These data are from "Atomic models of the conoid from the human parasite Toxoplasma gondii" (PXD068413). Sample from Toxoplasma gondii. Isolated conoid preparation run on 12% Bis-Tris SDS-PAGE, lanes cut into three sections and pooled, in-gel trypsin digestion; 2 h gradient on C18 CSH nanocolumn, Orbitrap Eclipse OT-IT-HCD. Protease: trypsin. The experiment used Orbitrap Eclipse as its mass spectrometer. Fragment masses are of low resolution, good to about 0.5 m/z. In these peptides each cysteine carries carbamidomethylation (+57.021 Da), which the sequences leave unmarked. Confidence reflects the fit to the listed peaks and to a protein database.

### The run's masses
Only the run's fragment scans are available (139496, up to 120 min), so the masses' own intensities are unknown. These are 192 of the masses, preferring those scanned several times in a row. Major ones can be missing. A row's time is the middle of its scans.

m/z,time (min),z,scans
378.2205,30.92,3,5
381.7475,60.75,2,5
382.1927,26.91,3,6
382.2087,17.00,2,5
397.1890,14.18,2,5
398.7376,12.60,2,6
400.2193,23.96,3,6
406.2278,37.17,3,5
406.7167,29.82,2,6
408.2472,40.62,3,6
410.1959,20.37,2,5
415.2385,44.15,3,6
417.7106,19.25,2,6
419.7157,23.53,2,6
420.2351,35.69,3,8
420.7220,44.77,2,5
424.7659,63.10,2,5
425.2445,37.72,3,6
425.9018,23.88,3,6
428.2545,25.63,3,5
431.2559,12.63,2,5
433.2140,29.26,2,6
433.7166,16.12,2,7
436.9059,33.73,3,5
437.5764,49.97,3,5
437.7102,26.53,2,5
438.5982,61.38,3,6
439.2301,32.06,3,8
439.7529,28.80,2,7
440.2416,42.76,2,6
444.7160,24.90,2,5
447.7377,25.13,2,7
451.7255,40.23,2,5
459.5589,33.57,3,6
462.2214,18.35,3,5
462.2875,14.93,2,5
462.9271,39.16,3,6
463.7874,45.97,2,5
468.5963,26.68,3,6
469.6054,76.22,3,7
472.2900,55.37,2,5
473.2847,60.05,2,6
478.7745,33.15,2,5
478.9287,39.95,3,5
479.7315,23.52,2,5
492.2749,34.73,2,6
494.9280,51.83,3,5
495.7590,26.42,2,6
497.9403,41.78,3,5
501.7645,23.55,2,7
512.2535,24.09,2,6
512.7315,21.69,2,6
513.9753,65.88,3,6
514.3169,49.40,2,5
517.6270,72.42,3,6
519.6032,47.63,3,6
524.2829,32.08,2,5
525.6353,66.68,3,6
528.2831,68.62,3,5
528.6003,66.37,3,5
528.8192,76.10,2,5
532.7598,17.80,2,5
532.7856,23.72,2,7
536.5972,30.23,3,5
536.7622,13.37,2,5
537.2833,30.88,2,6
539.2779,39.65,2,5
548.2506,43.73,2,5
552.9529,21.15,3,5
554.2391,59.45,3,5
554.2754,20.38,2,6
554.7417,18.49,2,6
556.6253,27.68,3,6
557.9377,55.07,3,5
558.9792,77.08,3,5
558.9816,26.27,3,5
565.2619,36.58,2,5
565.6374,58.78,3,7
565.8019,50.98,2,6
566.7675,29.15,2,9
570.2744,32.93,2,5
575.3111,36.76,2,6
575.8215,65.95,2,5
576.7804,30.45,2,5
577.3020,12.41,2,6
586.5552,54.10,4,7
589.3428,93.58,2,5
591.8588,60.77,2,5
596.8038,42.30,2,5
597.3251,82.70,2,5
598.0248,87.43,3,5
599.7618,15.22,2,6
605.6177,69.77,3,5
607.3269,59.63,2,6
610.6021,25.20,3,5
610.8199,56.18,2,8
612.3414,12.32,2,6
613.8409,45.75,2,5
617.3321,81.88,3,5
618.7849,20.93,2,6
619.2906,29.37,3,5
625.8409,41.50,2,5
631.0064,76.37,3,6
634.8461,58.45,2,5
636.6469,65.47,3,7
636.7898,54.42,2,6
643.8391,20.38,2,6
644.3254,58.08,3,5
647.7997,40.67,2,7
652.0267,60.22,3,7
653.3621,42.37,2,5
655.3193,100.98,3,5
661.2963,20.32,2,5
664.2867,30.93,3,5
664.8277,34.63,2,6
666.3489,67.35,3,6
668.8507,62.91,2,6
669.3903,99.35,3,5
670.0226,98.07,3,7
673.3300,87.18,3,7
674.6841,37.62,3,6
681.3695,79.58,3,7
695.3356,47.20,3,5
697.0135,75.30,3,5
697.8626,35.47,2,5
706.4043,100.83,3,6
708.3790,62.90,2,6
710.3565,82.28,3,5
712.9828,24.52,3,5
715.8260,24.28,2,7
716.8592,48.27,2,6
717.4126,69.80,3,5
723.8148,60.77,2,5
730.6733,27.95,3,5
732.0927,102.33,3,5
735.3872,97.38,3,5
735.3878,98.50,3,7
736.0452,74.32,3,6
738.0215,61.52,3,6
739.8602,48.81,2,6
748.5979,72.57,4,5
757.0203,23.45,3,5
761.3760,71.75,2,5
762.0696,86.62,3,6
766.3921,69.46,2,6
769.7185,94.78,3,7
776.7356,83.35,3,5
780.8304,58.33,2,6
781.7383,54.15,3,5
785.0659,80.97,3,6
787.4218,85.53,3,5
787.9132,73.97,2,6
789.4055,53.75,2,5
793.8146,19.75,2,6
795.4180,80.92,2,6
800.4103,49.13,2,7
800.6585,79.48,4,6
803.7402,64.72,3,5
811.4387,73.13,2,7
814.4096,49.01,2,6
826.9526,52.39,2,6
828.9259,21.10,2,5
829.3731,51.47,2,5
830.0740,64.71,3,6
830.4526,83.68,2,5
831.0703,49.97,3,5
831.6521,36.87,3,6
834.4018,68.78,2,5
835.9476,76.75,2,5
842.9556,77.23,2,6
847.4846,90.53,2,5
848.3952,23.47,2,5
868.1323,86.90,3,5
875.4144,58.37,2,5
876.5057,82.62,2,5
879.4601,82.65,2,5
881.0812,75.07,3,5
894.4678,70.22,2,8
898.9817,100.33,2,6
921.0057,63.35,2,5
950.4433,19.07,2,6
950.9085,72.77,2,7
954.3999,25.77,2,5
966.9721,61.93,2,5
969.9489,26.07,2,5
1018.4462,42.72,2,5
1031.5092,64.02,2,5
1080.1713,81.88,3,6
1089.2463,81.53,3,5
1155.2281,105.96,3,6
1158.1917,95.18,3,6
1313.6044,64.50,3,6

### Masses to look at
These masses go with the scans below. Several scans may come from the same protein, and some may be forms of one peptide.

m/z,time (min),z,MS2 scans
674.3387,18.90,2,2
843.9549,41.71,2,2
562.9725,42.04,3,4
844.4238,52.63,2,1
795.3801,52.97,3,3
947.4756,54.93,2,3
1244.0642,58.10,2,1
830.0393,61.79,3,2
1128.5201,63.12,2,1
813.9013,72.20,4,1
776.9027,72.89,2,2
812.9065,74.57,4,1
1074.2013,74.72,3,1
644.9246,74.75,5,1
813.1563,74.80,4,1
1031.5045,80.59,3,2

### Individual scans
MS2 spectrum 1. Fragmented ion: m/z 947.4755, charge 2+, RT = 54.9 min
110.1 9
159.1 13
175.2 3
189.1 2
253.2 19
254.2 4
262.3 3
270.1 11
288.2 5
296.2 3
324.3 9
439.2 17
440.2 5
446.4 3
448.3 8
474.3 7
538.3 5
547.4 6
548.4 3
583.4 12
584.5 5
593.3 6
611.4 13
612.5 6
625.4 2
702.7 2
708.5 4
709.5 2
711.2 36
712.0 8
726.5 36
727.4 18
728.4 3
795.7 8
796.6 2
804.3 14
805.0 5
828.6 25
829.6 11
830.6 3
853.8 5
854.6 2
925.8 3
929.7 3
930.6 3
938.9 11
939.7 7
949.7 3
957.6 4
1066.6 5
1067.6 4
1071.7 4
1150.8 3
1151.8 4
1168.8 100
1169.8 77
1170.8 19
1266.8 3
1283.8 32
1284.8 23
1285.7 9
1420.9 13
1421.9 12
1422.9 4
Peak labels: 175.2 (y1+ +R) | 262.3 (y2+ +S) | 448.3 (y4+ +SV) | 547.4 (y5+ +V) | 828.6 (y8+ +PAI) | 957.6 (y9+ +E) | 1071.7 (y10+ +N) | 1168.8 (y11+ +P) | 1283.8 (y12+ +D) | 1420.9 (y13+ +H) | 711.2 (y13++) | 804.3 (y14++ +W) | 853.8 (y15++ +V) | 189.1 (b2+ +TS) | 288.2 (b3+ +V) | 474.3 (b4+ +W) | 611.4 (b5+ +H) | 726.5 (b6+ +D) | 1066.6 (b9+ +PNE) | 1150.8 (y11-H2O+) | 1151.8 (y11-NH3+) | 1266.8 (y12-NH3+) | 270.1 (b3-H2O+) | 593.3 (b5-H2O+) | 708.5 (b6-H2O+) | 446.4 (a4+) | 583.4 (a5+) | 938.9 (prec-H2O++) | 110.1 (H immonium) | 159.1 (W immonium) | 548.4 (y5+ isotope) | 612.5 (b5+ isotope) | 727.4 (b6+ isotope) | 829.6 (y8+ isotope) | 1067.6 (b9+ isotope) | 1169.8 (y11+ isotope) | 1284.8 (y12+ isotope) | 1421.9 (y13+ isotope)
Peptide: TSVWHDPNEPAIVSVSR - almost certain
Source protein: Ubiquinol cytochrome c oxidoreductase, putative (TGME49_320220, A0A125YZC1)

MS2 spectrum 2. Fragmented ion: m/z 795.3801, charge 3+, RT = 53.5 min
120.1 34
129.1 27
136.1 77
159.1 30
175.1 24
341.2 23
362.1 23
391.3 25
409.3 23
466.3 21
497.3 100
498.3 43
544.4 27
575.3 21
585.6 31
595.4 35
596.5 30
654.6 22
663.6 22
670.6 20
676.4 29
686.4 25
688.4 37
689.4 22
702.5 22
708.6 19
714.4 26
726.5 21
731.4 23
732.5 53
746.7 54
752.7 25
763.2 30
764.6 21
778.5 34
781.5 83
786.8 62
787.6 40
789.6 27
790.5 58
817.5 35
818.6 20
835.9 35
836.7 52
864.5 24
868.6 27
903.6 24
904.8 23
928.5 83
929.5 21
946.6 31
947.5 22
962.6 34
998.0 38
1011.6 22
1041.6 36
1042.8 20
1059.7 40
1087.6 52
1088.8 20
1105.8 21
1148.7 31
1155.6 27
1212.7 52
Peak labels: 688.4 (y5+) | 817.5 (y6+ +E) | 409.3 (y6++) | 946.6 (y7+ +E) | 1059.7 (y8+ +L) | 835.9 (y13++) | 746.7 (y18+++) | 391.3 (b3+ +FDQ) | 714.4 (b6+ +ADH) | 1011.6 (b9+ +PSL) | 663.6 (b11++ +WQ) | 1041.6 (b17++) | 129.1 (y1-H2O+) | 654.6 (b11-H2O++) | 686.4 (a6+) | 904.8 (y14++ or b15-H2O++) | 789.6 (prec-H2O+++) | 120.1 (F immonium) | 159.1 (W immonium) | 818.6 (y6+ isotope) | 947.5 (y7+ isotope)
Peptide: FDQADHPSLWQLEEEQQRK - almost certain
Source protein: Ubiquinol cytochrome c oxidoreductase, putative (TGME49_320220, A0A125YZC1)

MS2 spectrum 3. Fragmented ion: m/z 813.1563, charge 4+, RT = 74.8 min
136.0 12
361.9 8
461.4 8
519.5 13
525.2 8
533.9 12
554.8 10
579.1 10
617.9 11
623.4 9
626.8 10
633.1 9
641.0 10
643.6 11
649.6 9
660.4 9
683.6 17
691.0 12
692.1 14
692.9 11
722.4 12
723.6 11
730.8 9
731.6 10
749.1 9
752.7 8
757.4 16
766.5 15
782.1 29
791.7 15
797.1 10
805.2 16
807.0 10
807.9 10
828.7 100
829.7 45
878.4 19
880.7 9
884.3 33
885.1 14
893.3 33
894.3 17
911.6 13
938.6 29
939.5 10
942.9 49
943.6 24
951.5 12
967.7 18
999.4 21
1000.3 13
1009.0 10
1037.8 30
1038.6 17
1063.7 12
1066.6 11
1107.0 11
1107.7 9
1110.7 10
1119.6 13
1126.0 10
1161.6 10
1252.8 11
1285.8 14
Peak labels: 1285.8 (y10+) | 643.6 (y10++) | 828.7 (y14++) | 893.3 (y15++ +E) | 942.9 (y16++ +V) | 999.4 (y17++ +L) | 1107.0 (y19++ +SQ) | 623.4 (b5+) | 722.4 (b6+ +V) | 361.9 (b6++) | 938.6 (b8+ +TD) | 1037.8 (b9+ +V) | 519.5 (b9++) | 1252.8 (b11+ +SQ) | 683.6 (b12++ +L) | 884.3 (y15-H2O++) | 939.5 (b8+ isotope) | 1038.6 (b9+ isotope)
Peptide: HLDQEVTDVSQLVEPVSSPHQTEGWFKR picked at isotope +1 - highly likely; or HLDQEVTDVSQLVEPVSSPHQ[+0.9840]TEGWFKR - less likely
Source protein: Ubiquinol cytochrome c oxidoreductase, putative (TGME49_320220, A0A125YZC1)

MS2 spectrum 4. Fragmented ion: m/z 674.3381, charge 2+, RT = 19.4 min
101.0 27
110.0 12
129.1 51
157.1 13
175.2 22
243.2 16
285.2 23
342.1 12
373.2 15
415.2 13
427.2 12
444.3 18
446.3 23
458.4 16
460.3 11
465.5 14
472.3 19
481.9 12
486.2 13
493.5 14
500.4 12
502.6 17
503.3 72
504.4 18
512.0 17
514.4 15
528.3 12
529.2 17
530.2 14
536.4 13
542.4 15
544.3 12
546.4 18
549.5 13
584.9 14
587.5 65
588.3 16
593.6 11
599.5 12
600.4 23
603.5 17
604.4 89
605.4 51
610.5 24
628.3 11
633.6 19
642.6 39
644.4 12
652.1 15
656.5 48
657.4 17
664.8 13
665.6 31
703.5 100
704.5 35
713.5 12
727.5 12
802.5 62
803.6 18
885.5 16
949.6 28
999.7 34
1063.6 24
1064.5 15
Peak labels: 175.2 (y1+ +R) | 446.3 (y4+ +PSS) | 503.3 (y5+ +G) | 604.4 (y6+ +T) | 703.5 (y7+ +V) | 802.5 (y8+ +V) | 949.6 (y9+ +M[+15.9949]) | 1063.6 (y10+ +N) | 157.1 (b2+ +GV) | 285.2 (b3+ +Q) | 546.4 (b5+ +NM[+15.9949]) | 999.7 (b10+) | 528.3 (b5-H2O+) | 529.2 (b5-NH3+) | 628.3 (b6-NH3+) | 727.5 (b7-NH3+) | 885.5 (b9-NH3+) | 129.1 (a2+) | 665.6 (prec-H2O++) | 504.4 (y5+ isotope) | 704.5 (y7+ isotope) | 803.6 (y8+ isotope) | 1064.5 (y10+ isotope)
Peptide: GVQNM[+15.9949]VVTGPSSR - almost certain
Source protein: Transmembrane protein (TGME49_220890, S8FDY4)

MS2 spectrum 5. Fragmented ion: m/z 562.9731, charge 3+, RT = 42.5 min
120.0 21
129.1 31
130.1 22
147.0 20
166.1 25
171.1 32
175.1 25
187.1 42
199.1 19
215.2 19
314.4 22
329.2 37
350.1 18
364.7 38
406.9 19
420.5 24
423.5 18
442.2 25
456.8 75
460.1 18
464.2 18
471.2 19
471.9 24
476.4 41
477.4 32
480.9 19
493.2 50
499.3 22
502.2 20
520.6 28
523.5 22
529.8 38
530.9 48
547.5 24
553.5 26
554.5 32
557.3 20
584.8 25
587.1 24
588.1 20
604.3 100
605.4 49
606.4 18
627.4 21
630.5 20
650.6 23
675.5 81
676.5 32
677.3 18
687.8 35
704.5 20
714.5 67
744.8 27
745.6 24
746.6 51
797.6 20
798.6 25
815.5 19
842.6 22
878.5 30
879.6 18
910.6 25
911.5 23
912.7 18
Peak labels: 175.1 (y1+ +R) | 476.4 (y4+ +TVT) | 547.5 (y5+ +A) | 604.3 (y6+ +G) | 675.5 (y7+ +A) | 746.6 (y8+ +A) | 523.5 (y11++ +GEL) | 687.8 (y14++ +LSK) | 529.8 (y16+++ +PD) | 199.1 (b2+ +TP) | 314.4 (b3+ +D) | 171.1 (a2+) | 557.3 (prec-H2O+++) | 605.4 (y6+ isotope) | 676.5 (y7+ isotope)
Peptide: TPDLSKGELAAGATVTR - almost certain
Source protein: Ubiquinol cytochrome c oxidoreductase, putative (TGME49_320220, A0A125YZC1)

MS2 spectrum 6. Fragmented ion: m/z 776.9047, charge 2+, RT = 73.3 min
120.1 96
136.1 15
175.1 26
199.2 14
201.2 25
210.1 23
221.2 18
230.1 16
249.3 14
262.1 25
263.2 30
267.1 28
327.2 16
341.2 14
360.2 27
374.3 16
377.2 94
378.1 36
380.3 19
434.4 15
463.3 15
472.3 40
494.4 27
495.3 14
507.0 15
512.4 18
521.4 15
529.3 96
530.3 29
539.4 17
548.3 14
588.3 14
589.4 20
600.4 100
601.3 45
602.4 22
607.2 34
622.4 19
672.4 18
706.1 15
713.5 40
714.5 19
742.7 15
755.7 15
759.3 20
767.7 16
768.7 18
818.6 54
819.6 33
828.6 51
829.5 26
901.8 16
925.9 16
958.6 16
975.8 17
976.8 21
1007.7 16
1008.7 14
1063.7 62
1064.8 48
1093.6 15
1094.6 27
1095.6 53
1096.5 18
Peak labels: 374.3 (y3+ +NLK) | 521.4 (y4+ +F) | 622.4 (y5+ +T) | 818.6 (y7+ +PV) | 1063.7 (y10+ +GST) | 262.1 (b2+ +FN) | 377.2 (b3+ +D) | 360.2 (b3-NH3+) | 472.3 (b4-H2O+) | 529.3 (b5-H2O+) | 819.6 (y7+ isotope) | 1064.8 (y10+ isotope)
Peptide: FNDIGSTPVTFNLK - almost certain
Source protein: Transmembrane protein (TGME49_220890, S8FDY4)

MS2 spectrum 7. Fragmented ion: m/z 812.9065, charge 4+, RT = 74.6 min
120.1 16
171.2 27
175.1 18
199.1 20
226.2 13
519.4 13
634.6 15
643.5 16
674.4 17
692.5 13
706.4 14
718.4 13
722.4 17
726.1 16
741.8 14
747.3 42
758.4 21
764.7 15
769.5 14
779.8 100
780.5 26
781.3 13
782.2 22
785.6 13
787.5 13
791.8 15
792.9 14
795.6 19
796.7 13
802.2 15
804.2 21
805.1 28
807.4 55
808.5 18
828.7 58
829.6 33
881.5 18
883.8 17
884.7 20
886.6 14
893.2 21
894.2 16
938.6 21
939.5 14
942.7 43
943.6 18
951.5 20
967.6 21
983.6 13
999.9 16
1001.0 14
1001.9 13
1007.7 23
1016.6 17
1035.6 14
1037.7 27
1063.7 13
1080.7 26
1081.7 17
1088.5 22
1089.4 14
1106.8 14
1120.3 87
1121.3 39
Peak labels: 175.1 (y1+ +R) | 643.5 (y10++) | 779.8 (y13++ +VSS) | 828.7 (y14++ +P) | 893.2 (y15++ +E) | 942.7 (y16++ +V) | 1106.8 (y19++ +SQL) | 722.4 (b6+) | 1037.7 (b9+ +TDV) | 519.4 (b9++) | 886.6 (b16-H2O++) | 120.1 (F immonium)
Peptide: HLDQEVTDVSQLVEPVSSPHQTEGWFKR - highly likely
Source protein: Ubiquinol cytochrome c oxidoreductase, putative (TGME49_320220, A0A125YZC1)

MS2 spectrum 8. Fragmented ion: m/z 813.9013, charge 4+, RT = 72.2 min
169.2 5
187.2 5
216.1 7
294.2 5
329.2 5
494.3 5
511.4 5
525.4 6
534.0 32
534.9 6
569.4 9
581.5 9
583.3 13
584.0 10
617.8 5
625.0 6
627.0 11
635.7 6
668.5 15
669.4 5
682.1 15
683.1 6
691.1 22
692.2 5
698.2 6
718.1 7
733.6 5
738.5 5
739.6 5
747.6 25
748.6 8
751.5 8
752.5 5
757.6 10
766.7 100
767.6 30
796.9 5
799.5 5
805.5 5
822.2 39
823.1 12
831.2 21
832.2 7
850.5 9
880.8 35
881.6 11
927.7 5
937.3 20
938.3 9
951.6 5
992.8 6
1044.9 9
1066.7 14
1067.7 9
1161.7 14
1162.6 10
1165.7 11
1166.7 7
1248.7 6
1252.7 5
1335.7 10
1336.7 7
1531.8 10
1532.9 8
Peak labels: 294.2 (y2+ +FK) | 569.4 (y4+ +GW[+31.9898]) | 799.5 (y6+ +TE) | 927.7 (y7+ +Q) | 1161.7 (y9+ +PH) | 1248.7 (y10+ +S) | 1335.7 (y11+ +S) | 668.5 (y11++) | 718.1 (y12++ +V) | 1531.8 (y13+ +P) | 766.7 (y13++) | 831.2 (y14++ +E) | 880.8 (y15++ +V) | 937.3 (y16++ +L) | 1044.9 (y18++ +SQ) | 751.5 (b6+) | 850.5 (b7+ +V) | 951.6 (b8+ +T) | 1066.7 (b9+ +D) | 534.0 (b9++) | 1165.7 (b10+ +V) | 583.3 (b10++) | 1252.7 (b11+ +S) | 627.0 (b11++) | 747.6 (b13++ +QL) | 822.2 (y14-H2O++) | 682.1 (b12-H2O++) | 581.5 (y9++ or y15-H2O+++) | 752.5 (b6+ isotope) | 1067.7 (b9+ isotope) | 1162.6 (y9+ isotope) | 1166.7 (b10+ isotope) | 1336.7 (y11+ isotope) | 1532.9 (y13+ isotope)
Peptide: KHLDQEVTDVSQLVEPVSSPHQTEGW[+31.9898]FK - highly likely
Source protein: Ubiquinol cytochrome c oxidoreductase, putative (TGME49_320220, A0A125YZC1)

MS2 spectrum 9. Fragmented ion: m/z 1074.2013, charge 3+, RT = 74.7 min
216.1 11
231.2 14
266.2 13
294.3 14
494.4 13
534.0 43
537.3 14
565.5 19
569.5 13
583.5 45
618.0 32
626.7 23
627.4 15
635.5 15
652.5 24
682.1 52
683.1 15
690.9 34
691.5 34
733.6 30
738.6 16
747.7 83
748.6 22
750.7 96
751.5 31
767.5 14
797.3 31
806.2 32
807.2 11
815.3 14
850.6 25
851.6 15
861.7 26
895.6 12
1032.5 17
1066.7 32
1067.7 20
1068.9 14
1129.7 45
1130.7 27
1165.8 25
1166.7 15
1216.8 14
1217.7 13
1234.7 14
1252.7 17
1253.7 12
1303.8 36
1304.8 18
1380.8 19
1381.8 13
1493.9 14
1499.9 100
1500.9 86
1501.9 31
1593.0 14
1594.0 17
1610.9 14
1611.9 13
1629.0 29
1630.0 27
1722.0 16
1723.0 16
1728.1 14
Compared with scan 8, this peptide measures about 31.99 Da lighter. The peaks in common include scan 8's b7+, b9+, b9++, b10+, b10++, b11+, b13++ and y2+. Moved by the same mass: that scan's y4+ to 537.3, y6+ to 767.5, y7+ to 895.6, y9+ to 1129.7, y10+ to 1216.8.
Peak labels: 294.3 (y2+ +FK) | 537.3 (y4+ +GW) | 767.5 (y6+ +TE) | 895.6 (y7+ +Q) | 1032.5 (y8+ +H) | 1129.7 (y9+ +P) | 565.5 (y9++) | 1216.8 (y10+ +S) | 1303.8 (y11+ +S) | 652.5 (y11++) | 1499.9 (y13+ +PV) | 750.7 (y13++) | 1629.0 (y14+ +E) | 815.3 (y14++) | 1728.1 (y15+ +V) | 266.2 (b2+ +KH) | 494.4 (b4+ +LD) | 850.6 (b7+ +QEV) | 1066.7 (b9+ +TD) | 534.0 (b9++) | 1165.8 (b10+ +V) | 583.5 (b10++) | 1252.7 (b11+ +S) | 1380.8 (b12+ +Q) | 690.9 (b12++) | 1493.9 (b13+ +L) | 747.7 (b13++) | 1593.0 (b14+ +V) | 797.3 (b14++) | 1722.0 (b15+ +E) | 861.7 (b15++) | 1610.9 (y14-H2O+) | 806.2 (y14-H2O++) | 1234.7 (b11-H2O+) | 851.6 (b7+ isotope) | 1067.7 (b9+ isotope) | 1130.7 (y9+ isotope) | 1166.7 (b10+ isotope) | 1253.7 (b11+ isotope) | 1304.8 (y11+ isotope) | 1381.8 (b12+ isotope) | 1500.9 (y13+ isotope) | 1594.0 (b14+ isotope) | 1611.9 (y14-H2O+ isotope) | 1630.0 (y14+ isotope) | 1723.0 (b15+ isotope)
Peptide: KHLDQEVTDVSQLVEPVSSPHQTEGWFK - almost certain
Source protein: Ubiquinol cytochrome c oxidoreductase, putative (TGME49_320220, A0A125YZC1)

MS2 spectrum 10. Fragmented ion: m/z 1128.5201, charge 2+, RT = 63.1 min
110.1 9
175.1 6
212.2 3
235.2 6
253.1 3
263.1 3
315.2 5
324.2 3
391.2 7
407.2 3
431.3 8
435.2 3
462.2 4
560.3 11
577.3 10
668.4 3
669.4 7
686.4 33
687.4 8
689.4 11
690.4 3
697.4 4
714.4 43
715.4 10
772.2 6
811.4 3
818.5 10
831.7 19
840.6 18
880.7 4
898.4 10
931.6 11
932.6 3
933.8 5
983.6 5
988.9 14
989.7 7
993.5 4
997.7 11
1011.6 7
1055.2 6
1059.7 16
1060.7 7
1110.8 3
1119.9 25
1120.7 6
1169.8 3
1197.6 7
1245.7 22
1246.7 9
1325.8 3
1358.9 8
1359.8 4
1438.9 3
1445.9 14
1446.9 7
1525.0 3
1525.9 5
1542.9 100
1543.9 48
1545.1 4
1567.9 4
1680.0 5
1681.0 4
Compared with scan 2, the neutral mass is about 128.09 Da lighter. Shared peaks include scan 2's b3+, b6+ and b9+. Shifted by that mass, divided by the ion's charge: that scan's y6+ to 689.4 (y5+ here), y7+ to 818.5 (y6+ here), y8+ to 931.6 (y7+ here), y13++ to 772.2 (y12++ here).
Peak labels: 175.1 (y1+ +R) | 431.3 (y3+ +QQ) | 689.4 (y5+ +EE) | 818.5 (y6+ +E) | 931.6 (y7+ +L) | 1059.7 (y8+ +Q) | 1245.7 (y9+ +W) | 1358.9 (y10+ +L) | 1445.9 (y11+ +S) | 1542.9 (y12+ +P) | 772.2 (y12++) | 840.6 (y13++ +H) | 933.8 (y15++ +AD) | 997.7 (y16++ +Q) | 1055.2 (y17++ +D) | 263.1 (b2+ +FD) | 391.2 (b3+ +Q) | 462.2 (b4+ +A) | 577.3 (b5+ +D) | 714.4 (b6+ +H) | 811.4 (b7+ +P) | 1011.6 (b9+ +SL) | 1197.6 (b10+ +W) | 1325.8 (b11+ +Q) | 1438.9 (b12+ +L) | 1567.9 (b13+ +E) | 1525.0 (y12-H2O+) | 1525.9 (y12-NH3+) | 831.7 (y13-H2O++) | 697.4 (b6-NH3+) | 993.5 (b9-H2O+) | 235.2 (a2+) | 686.4 (a6+) | 983.6 (a9+) | 560.3 (y4+ or b5-NH3+) | 898.4 (b8+ or y14++) | 1119.9 (prec-H2O++) | 110.1 (H immonium) | 690.4 (y5+ isotope) | 715.4 (b6+ isotope) | 932.6 (y7+ isotope) | 1060.7 (y8+ isotope) | 1246.7 (y9+ isotope) | 1359.8 (y10+ isotope) | 1446.9 (y11+ isotope) | 1543.9 (y12+ isotope)
Peptide: FDQADHPSLWQLEEEQQR - almost certain
Source protein: Ubiquinol cytochrome c oxidoreductase, putative (TGME49_320220, A0A125YZC1)

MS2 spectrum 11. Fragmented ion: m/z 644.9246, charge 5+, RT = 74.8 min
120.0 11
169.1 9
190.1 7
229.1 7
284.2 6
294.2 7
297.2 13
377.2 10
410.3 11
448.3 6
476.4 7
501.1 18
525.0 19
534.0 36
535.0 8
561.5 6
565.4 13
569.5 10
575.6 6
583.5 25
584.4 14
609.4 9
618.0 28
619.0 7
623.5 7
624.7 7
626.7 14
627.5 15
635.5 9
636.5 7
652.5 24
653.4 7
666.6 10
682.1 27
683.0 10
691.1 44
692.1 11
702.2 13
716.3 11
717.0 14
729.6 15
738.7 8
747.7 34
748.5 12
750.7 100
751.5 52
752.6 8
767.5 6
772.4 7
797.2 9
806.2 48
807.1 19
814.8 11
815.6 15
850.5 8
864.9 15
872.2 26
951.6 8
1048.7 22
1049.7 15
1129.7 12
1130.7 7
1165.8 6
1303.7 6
The same neutral mass as scan 9, in a different charge state and at about the same time. The peaks in common include scan 9's b14++, y2+, y6+, y9+, y9++, y11+, y11++ and y13++.
Peak labels: 294.2 (y2+ +FK) | 666.6 (y5+ +EGW) | 767.5 (y6+ +T) | 448.3 (y7++ +Q) | 1129.7 (y9+ +PH) | 565.4 (y9++) | 1303.7 (y11+ +SS) | 652.5 (y11++) | 750.7 (y13++ +PV) | 814.8 (y14++ +E) | 864.9 (y15++ +V) | 190.1 (b3++ +KHL) | 850.5 (b7+) | 951.6 (b8+ +T) | 534.0 (b9++ +D) | 1165.8 (b10+ +V) | 583.5 (b10++) | 626.7 (b11++ +S) | 691.1 (b12++ +Q) | 747.7 (b13++ +L) | 797.2 (b14++ +V) | 120.0 (F immonium) | 1130.7 (y9+ isotope)
Peptide: KHLDQEVTDVSQLVEPVSSPHQTEGWFK - almost certain
Source protein: Ubiquinol cytochrome c oxidoreductase, putative (TGME49_320220, A0A125YZC1)

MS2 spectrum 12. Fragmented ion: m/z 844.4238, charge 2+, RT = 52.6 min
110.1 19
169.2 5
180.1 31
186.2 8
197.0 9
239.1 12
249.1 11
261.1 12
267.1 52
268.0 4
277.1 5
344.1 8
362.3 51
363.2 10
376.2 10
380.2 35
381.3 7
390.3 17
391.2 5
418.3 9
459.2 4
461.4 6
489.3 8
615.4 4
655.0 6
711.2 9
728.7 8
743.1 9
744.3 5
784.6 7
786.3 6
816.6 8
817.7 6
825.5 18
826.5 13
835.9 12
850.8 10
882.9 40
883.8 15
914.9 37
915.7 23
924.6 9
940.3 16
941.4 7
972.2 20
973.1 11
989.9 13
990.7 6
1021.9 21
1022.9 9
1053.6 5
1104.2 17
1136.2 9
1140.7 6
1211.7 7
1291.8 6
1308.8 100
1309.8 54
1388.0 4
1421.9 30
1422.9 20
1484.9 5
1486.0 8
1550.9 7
Peak labels: 615.4 (y4+) | 728.7 (y5+ +L) | 825.5 (y6+ +P) | 924.6 (y7+ +V) | 1053.6 (y8+ +E) | 1140.7 (y9+ +S) | 1211.7 (y10+ +A) | 1308.8 (y11+ +P) | 655.0 (y11++) | 1421.9 (y12+ +L) | 1550.9 (y13+ +E) | 267.1 (b2+ +HE) | 380.2 (b3+ +L) | 1291.8 (y11-NH3+) | 249.1 (b2-H2O+) | 362.3 (b3-H2O+) | 459.2 (b4-H2O+) | 239.1 (a2+) | 363.2 (b3-H2O+ isotope) | 381.3 (b3+ isotope) | 1309.8 (y11+ isotope) | 1422.9 (y12+ isotope)
Peptide: HELPASEVPLYYNR - almost certain
Source protein: Ubiquinol cytochrome c oxidoreductase, putative (TGME49_320220, A0A125YZC1)

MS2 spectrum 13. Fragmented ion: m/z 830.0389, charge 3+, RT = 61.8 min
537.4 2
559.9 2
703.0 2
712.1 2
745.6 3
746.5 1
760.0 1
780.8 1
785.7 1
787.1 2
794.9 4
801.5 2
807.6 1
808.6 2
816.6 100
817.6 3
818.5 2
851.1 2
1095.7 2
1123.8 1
Peak labels: 745.6 (y13++) | 808.6 (b16++)
Peptide: AVGFAENVPNPESTN[+0.9840]SDSHPDFR - less likely; or AVGFAENVPN[+0.9840]PESTNSDSHPDFR - less likely; or AVGFAEN[+0.9840]VPNPESTNSDSHPDFR - less likely
Source protein: Ubiquinol cytochrome c oxidoreductase, putative (TGME49_320220, A0A125YZC1), if the peptide is right

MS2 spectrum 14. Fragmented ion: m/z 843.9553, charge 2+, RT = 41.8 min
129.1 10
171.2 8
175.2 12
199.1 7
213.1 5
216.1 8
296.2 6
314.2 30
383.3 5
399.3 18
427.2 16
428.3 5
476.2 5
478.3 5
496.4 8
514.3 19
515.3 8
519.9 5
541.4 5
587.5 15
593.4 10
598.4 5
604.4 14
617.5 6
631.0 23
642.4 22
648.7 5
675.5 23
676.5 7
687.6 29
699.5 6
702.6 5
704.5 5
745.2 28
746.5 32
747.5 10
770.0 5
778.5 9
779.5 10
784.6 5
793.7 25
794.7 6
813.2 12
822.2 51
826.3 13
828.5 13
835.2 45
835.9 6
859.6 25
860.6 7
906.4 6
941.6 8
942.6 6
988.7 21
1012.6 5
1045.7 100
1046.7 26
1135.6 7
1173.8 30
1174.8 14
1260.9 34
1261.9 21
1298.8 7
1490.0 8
The same neutral mass as scan 5, at another charge. Shared peaks include that scan's b2+, b3+, y1+, y6+, y7+, y8+ and y14++.
Peak labels: 175.2 (y1+ +R) | 604.4 (y6+) | 675.5 (y7+ +A) | 746.5 (y8+ +A) | 859.6 (y9+ +L) | 988.7 (y10+ +E) | 1045.7 (y11+ +G) | 1173.8 (y12+ +K) | 1260.9 (y13+ +S) | 631.0 (y13++) | 687.6 (y14++ +L) | 745.2 (y15++ +D) | 793.7 (y16++ +P) | 199.1 (b2+ +TP) | 314.2 (b3+ +D) | 427.2 (b4+ +L) | 514.3 (b5+ +S) | 642.4 (b6+ +K) | 699.5 (b7+ +G) | 828.5 (b8+ +E) | 941.6 (b9+ +L) | 1012.6 (b10+ +A) | 784.6 (y16-H2O++) | 296.2 (b3-H2O+) | 496.4 (b5-H2O+) | 171.2 (a2+) | 399.3 (a4+) | 587.5 (y12++ or y6-NH3+) | 835.2 (prec-H2O++) | 428.3 (b4+ isotope) | 515.3 (b5+ isotope) | 676.5 (y7+ isotope) | 747.5 (y8+ isotope) | 860.6 (y9+ isotope) | 942.6 (b9+ isotope) | 1046.7 (y11+ isotope) | 1174.8 (y12+ isotope) | 1261.9 (y13+ isotope)
Peptide: TPDLSKGELAAGATVTR - almost certain
Source protein: Ubiquinol cytochrome c oxidoreductase, putative (TGME49_320220, A0A125YZC1)

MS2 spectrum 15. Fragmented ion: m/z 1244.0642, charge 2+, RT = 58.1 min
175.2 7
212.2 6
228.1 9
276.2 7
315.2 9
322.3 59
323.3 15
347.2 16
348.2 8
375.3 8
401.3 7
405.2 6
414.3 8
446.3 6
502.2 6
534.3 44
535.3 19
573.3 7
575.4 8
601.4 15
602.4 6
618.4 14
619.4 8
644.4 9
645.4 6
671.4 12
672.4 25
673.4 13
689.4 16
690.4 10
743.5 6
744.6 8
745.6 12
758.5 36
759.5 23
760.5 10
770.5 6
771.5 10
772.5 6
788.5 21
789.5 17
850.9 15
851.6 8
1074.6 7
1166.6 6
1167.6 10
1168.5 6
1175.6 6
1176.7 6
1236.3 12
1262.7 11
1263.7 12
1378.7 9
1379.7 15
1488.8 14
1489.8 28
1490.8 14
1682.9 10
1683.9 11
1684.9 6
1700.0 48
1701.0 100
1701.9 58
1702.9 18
Peak labels: 175.2 (y1+ +R) | 322.3 (y2+ +F) | 534.3 (y4+ +PD) | 758.5 (y6+ +SH) | 1074.6 (y9+ +NSD) | 1175.6 (y10+ +T) | 1262.7 (y11+ +S) | 1488.8 (y13+ +PE) | 1700.0 (y15+ +PN) | 228.1 (b3+ +AVG) | 375.3 (b4+ +F) | 446.3 (b5+ +A) | 575.4 (b6+ +E) | 689.4 (b7+ +N) | 788.5 (b8+ +V) | 672.4 (b7-NH3+) | 770.5 (b8-H2O+) | 771.5 (b8-NH3+) | 347.2 (a4+) | 671.4 (y5+ or b7-H2O+) | 535.3 (y4+ isotope) | 673.4 (b7-NH3+ isotope) | 759.5 (y6+ isotope) | 772.5 (b8-NH3+ isotope)
Peptide: AVGFAENVPNPESTNSDSHPDFR - almost certain
Source protein: Ubiquinol cytochrome c oxidoreductase, putative (TGME49_320220, A0A125YZC1)

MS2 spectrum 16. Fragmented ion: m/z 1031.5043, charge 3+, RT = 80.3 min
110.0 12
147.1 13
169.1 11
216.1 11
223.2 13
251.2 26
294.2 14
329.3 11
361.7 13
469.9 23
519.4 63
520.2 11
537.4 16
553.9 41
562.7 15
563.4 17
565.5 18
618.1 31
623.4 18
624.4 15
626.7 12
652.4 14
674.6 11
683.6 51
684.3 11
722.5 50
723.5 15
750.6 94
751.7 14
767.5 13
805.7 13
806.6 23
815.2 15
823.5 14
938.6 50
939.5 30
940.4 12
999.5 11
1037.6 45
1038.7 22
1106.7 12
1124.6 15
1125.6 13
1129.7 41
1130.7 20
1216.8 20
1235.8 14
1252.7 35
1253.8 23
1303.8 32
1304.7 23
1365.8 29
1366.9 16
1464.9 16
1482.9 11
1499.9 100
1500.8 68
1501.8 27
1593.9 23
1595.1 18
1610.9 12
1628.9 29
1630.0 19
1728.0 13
Relative to scan 9, this peptide measures about 128.09 Da lighter. Recurring here: that scan's y10+, y11+, y11++, y13+, y13++, y14+, y14++ and y15+. Shifted by that mass, divided by the ion's charge: scan 9's b7+ to 722.5 (b6+ here), b9+ to 938.6 (b8+ here), b9++ to 469.9 (b8++ here), b10+ to 1037.6 (b9+ here), b11+ to 1124.6 (b10+ here).
Peak labels: 294.2 (y2+ +FK) | 537.4 (y4+ +GW) | 767.5 (y6+ +TE) | 1129.7 (y9+ +PHQ) | 565.5 (y9++) | 1216.8 (y10+ +S) | 1303.8 (y11+ +S) | 652.4 (y11++) | 1499.9 (y13+ +PV) | 750.6 (y13++) | 1628.9 (y14+ +E) | 815.2 (y14++) | 1728.0 (y15+ +V) | 1235.8 (y22++) | 251.2 (b2+ +HL) | 623.4 (b5+ +DQE) | 722.5 (b6+ +V) | 823.5 (b7+ +T) | 938.6 (b8+ +D) | 469.9 (b8++) | 1037.6 (b9+ +V) | 1124.6 (b10+ +S) | 1252.7 (b11+ +Q) | 1365.8 (b12+ +L) | 683.6 (b12++) | 1464.9 (b13+ +V) | 1593.9 (b14+ +E) | 1482.9 (y13-NH3+) | 1610.9 (y14-H2O+) | 1106.7 (b10-H2O+) | 519.4 (y4-H2O+ or b9++) | 723.5 (b6+ isotope) | 939.5 (b8+ isotope) | 1038.7 (b9+ isotope) | 1125.6 (b10+ isotope) | 1130.7 (y9+ isotope) | 1253.8 (b11+ isotope) | 1304.7 (y11+ isotope) | 1366.9 (b12+ isotope) | 1500.8 (y13+ isotope) | 1630.0 (y14+ isotope)
Peptide: HLDQEVTDVSQLVEPVSSPHQTEGWFK - almost certain
Source protein: Ubiquinol cytochrome c oxidoreductase, putative (TGME49_320220, A0A125YZC1)

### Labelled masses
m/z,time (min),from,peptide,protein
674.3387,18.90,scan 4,GVQNM[+15.9949]VVTGPSSR,Transmembrane protein (S8FDY4)
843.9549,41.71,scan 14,TPDLSKGELAAGATVTR,"Ubiquinol cytochrome c oxidoreductase, putative (A0A125YZC1)"
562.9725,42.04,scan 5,TPDLSKGELAAGATVTR,"Ubiquinol cytochrome c oxidoreductase, putative (A0A125YZC1)"
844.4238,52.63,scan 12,HELPASEVPLYYNR,"Ubiquinol cytochrome c oxidoreductase, putative (A0A125YZC1)"
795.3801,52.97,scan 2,FDQADHPSLWQLEEEQQRK,"Ubiquinol cytochrome c oxidoreductase, putative (A0A125YZC1)"
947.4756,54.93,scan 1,TSVWHDPNEPAIVSVSR,"Ubiquinol cytochrome c oxidoreductase, putative (A0A125YZC1)"
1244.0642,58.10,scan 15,AVGFAENVPNPESTNSDSHPDFR,"Ubiquinol cytochrome c oxidoreductase, putative (A0A125YZC1)"
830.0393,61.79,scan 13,AVGFAENVPNPESTN[+0.9840]SDSHPDFR (only a guess),"Ubiquinol cytochrome c oxidoreductase, putative (A0A125YZC1), if the peptide is right"
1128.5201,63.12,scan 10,FDQADHPSLWQLEEEQQR,"Ubiquinol cytochrome c oxidoreductase, putative (A0A125YZC1)"
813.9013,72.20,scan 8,KHLDQEVTDVSQLVEPVSSPHQTEGW[+31.9898]FK,"Ubiquinol cytochrome c oxidoreductase, putative (A0A125YZC1)"
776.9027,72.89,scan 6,FNDIGSTPVTFNLK,Transmembrane protein (S8FDY4)
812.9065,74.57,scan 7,HLDQEVTDVSQLVEPVSSPHQTEGWFKR,"Ubiquinol cytochrome c oxidoreductase, putative (A0A125YZC1)"
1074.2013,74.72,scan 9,KHLDQEVTDVSQLVEPVSSPHQTEGWFK,"Ubiquinol cytochrome c oxidoreductase, putative (A0A125YZC1)"
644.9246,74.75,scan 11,KHLDQEVTDVSQLVEPVSSPHQTEGWFK,"Ubiquinol cytochrome c oxidoreductase, putative (A0A125YZC1)"
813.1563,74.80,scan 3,HLDQEVTDVSQLVEPVSSPHQTEGWFKR picked at isotope +1,"Ubiquinol cytochrome c oxidoreductase, putative (A0A125YZC1)"
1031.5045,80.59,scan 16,HLDQEVTDVSQLVEPVSSPHQTEGWFK,"Ubiquinol cytochrome c oxidoreductase, putative (A0A125YZC1)"

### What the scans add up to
- Scans 1, 2, 3, 5, 7, 8, 9, 10, 11, 12, 14, 15 and 16: 9 peptides of Ubiquinol cytochrome c oxidoreductase, putative (TGME49_320220, A0A125YZC1). These scans cover residues 171-231, 248-281 and 289-311 of its 487 residues. Scan 13 may belong here too.
- Scans 4 and 6: 2 peptides of Transmembrane protein (TGME49_220890, S8FDY4). These scans cover residues 135-147 and 306-319 of its 454 residues.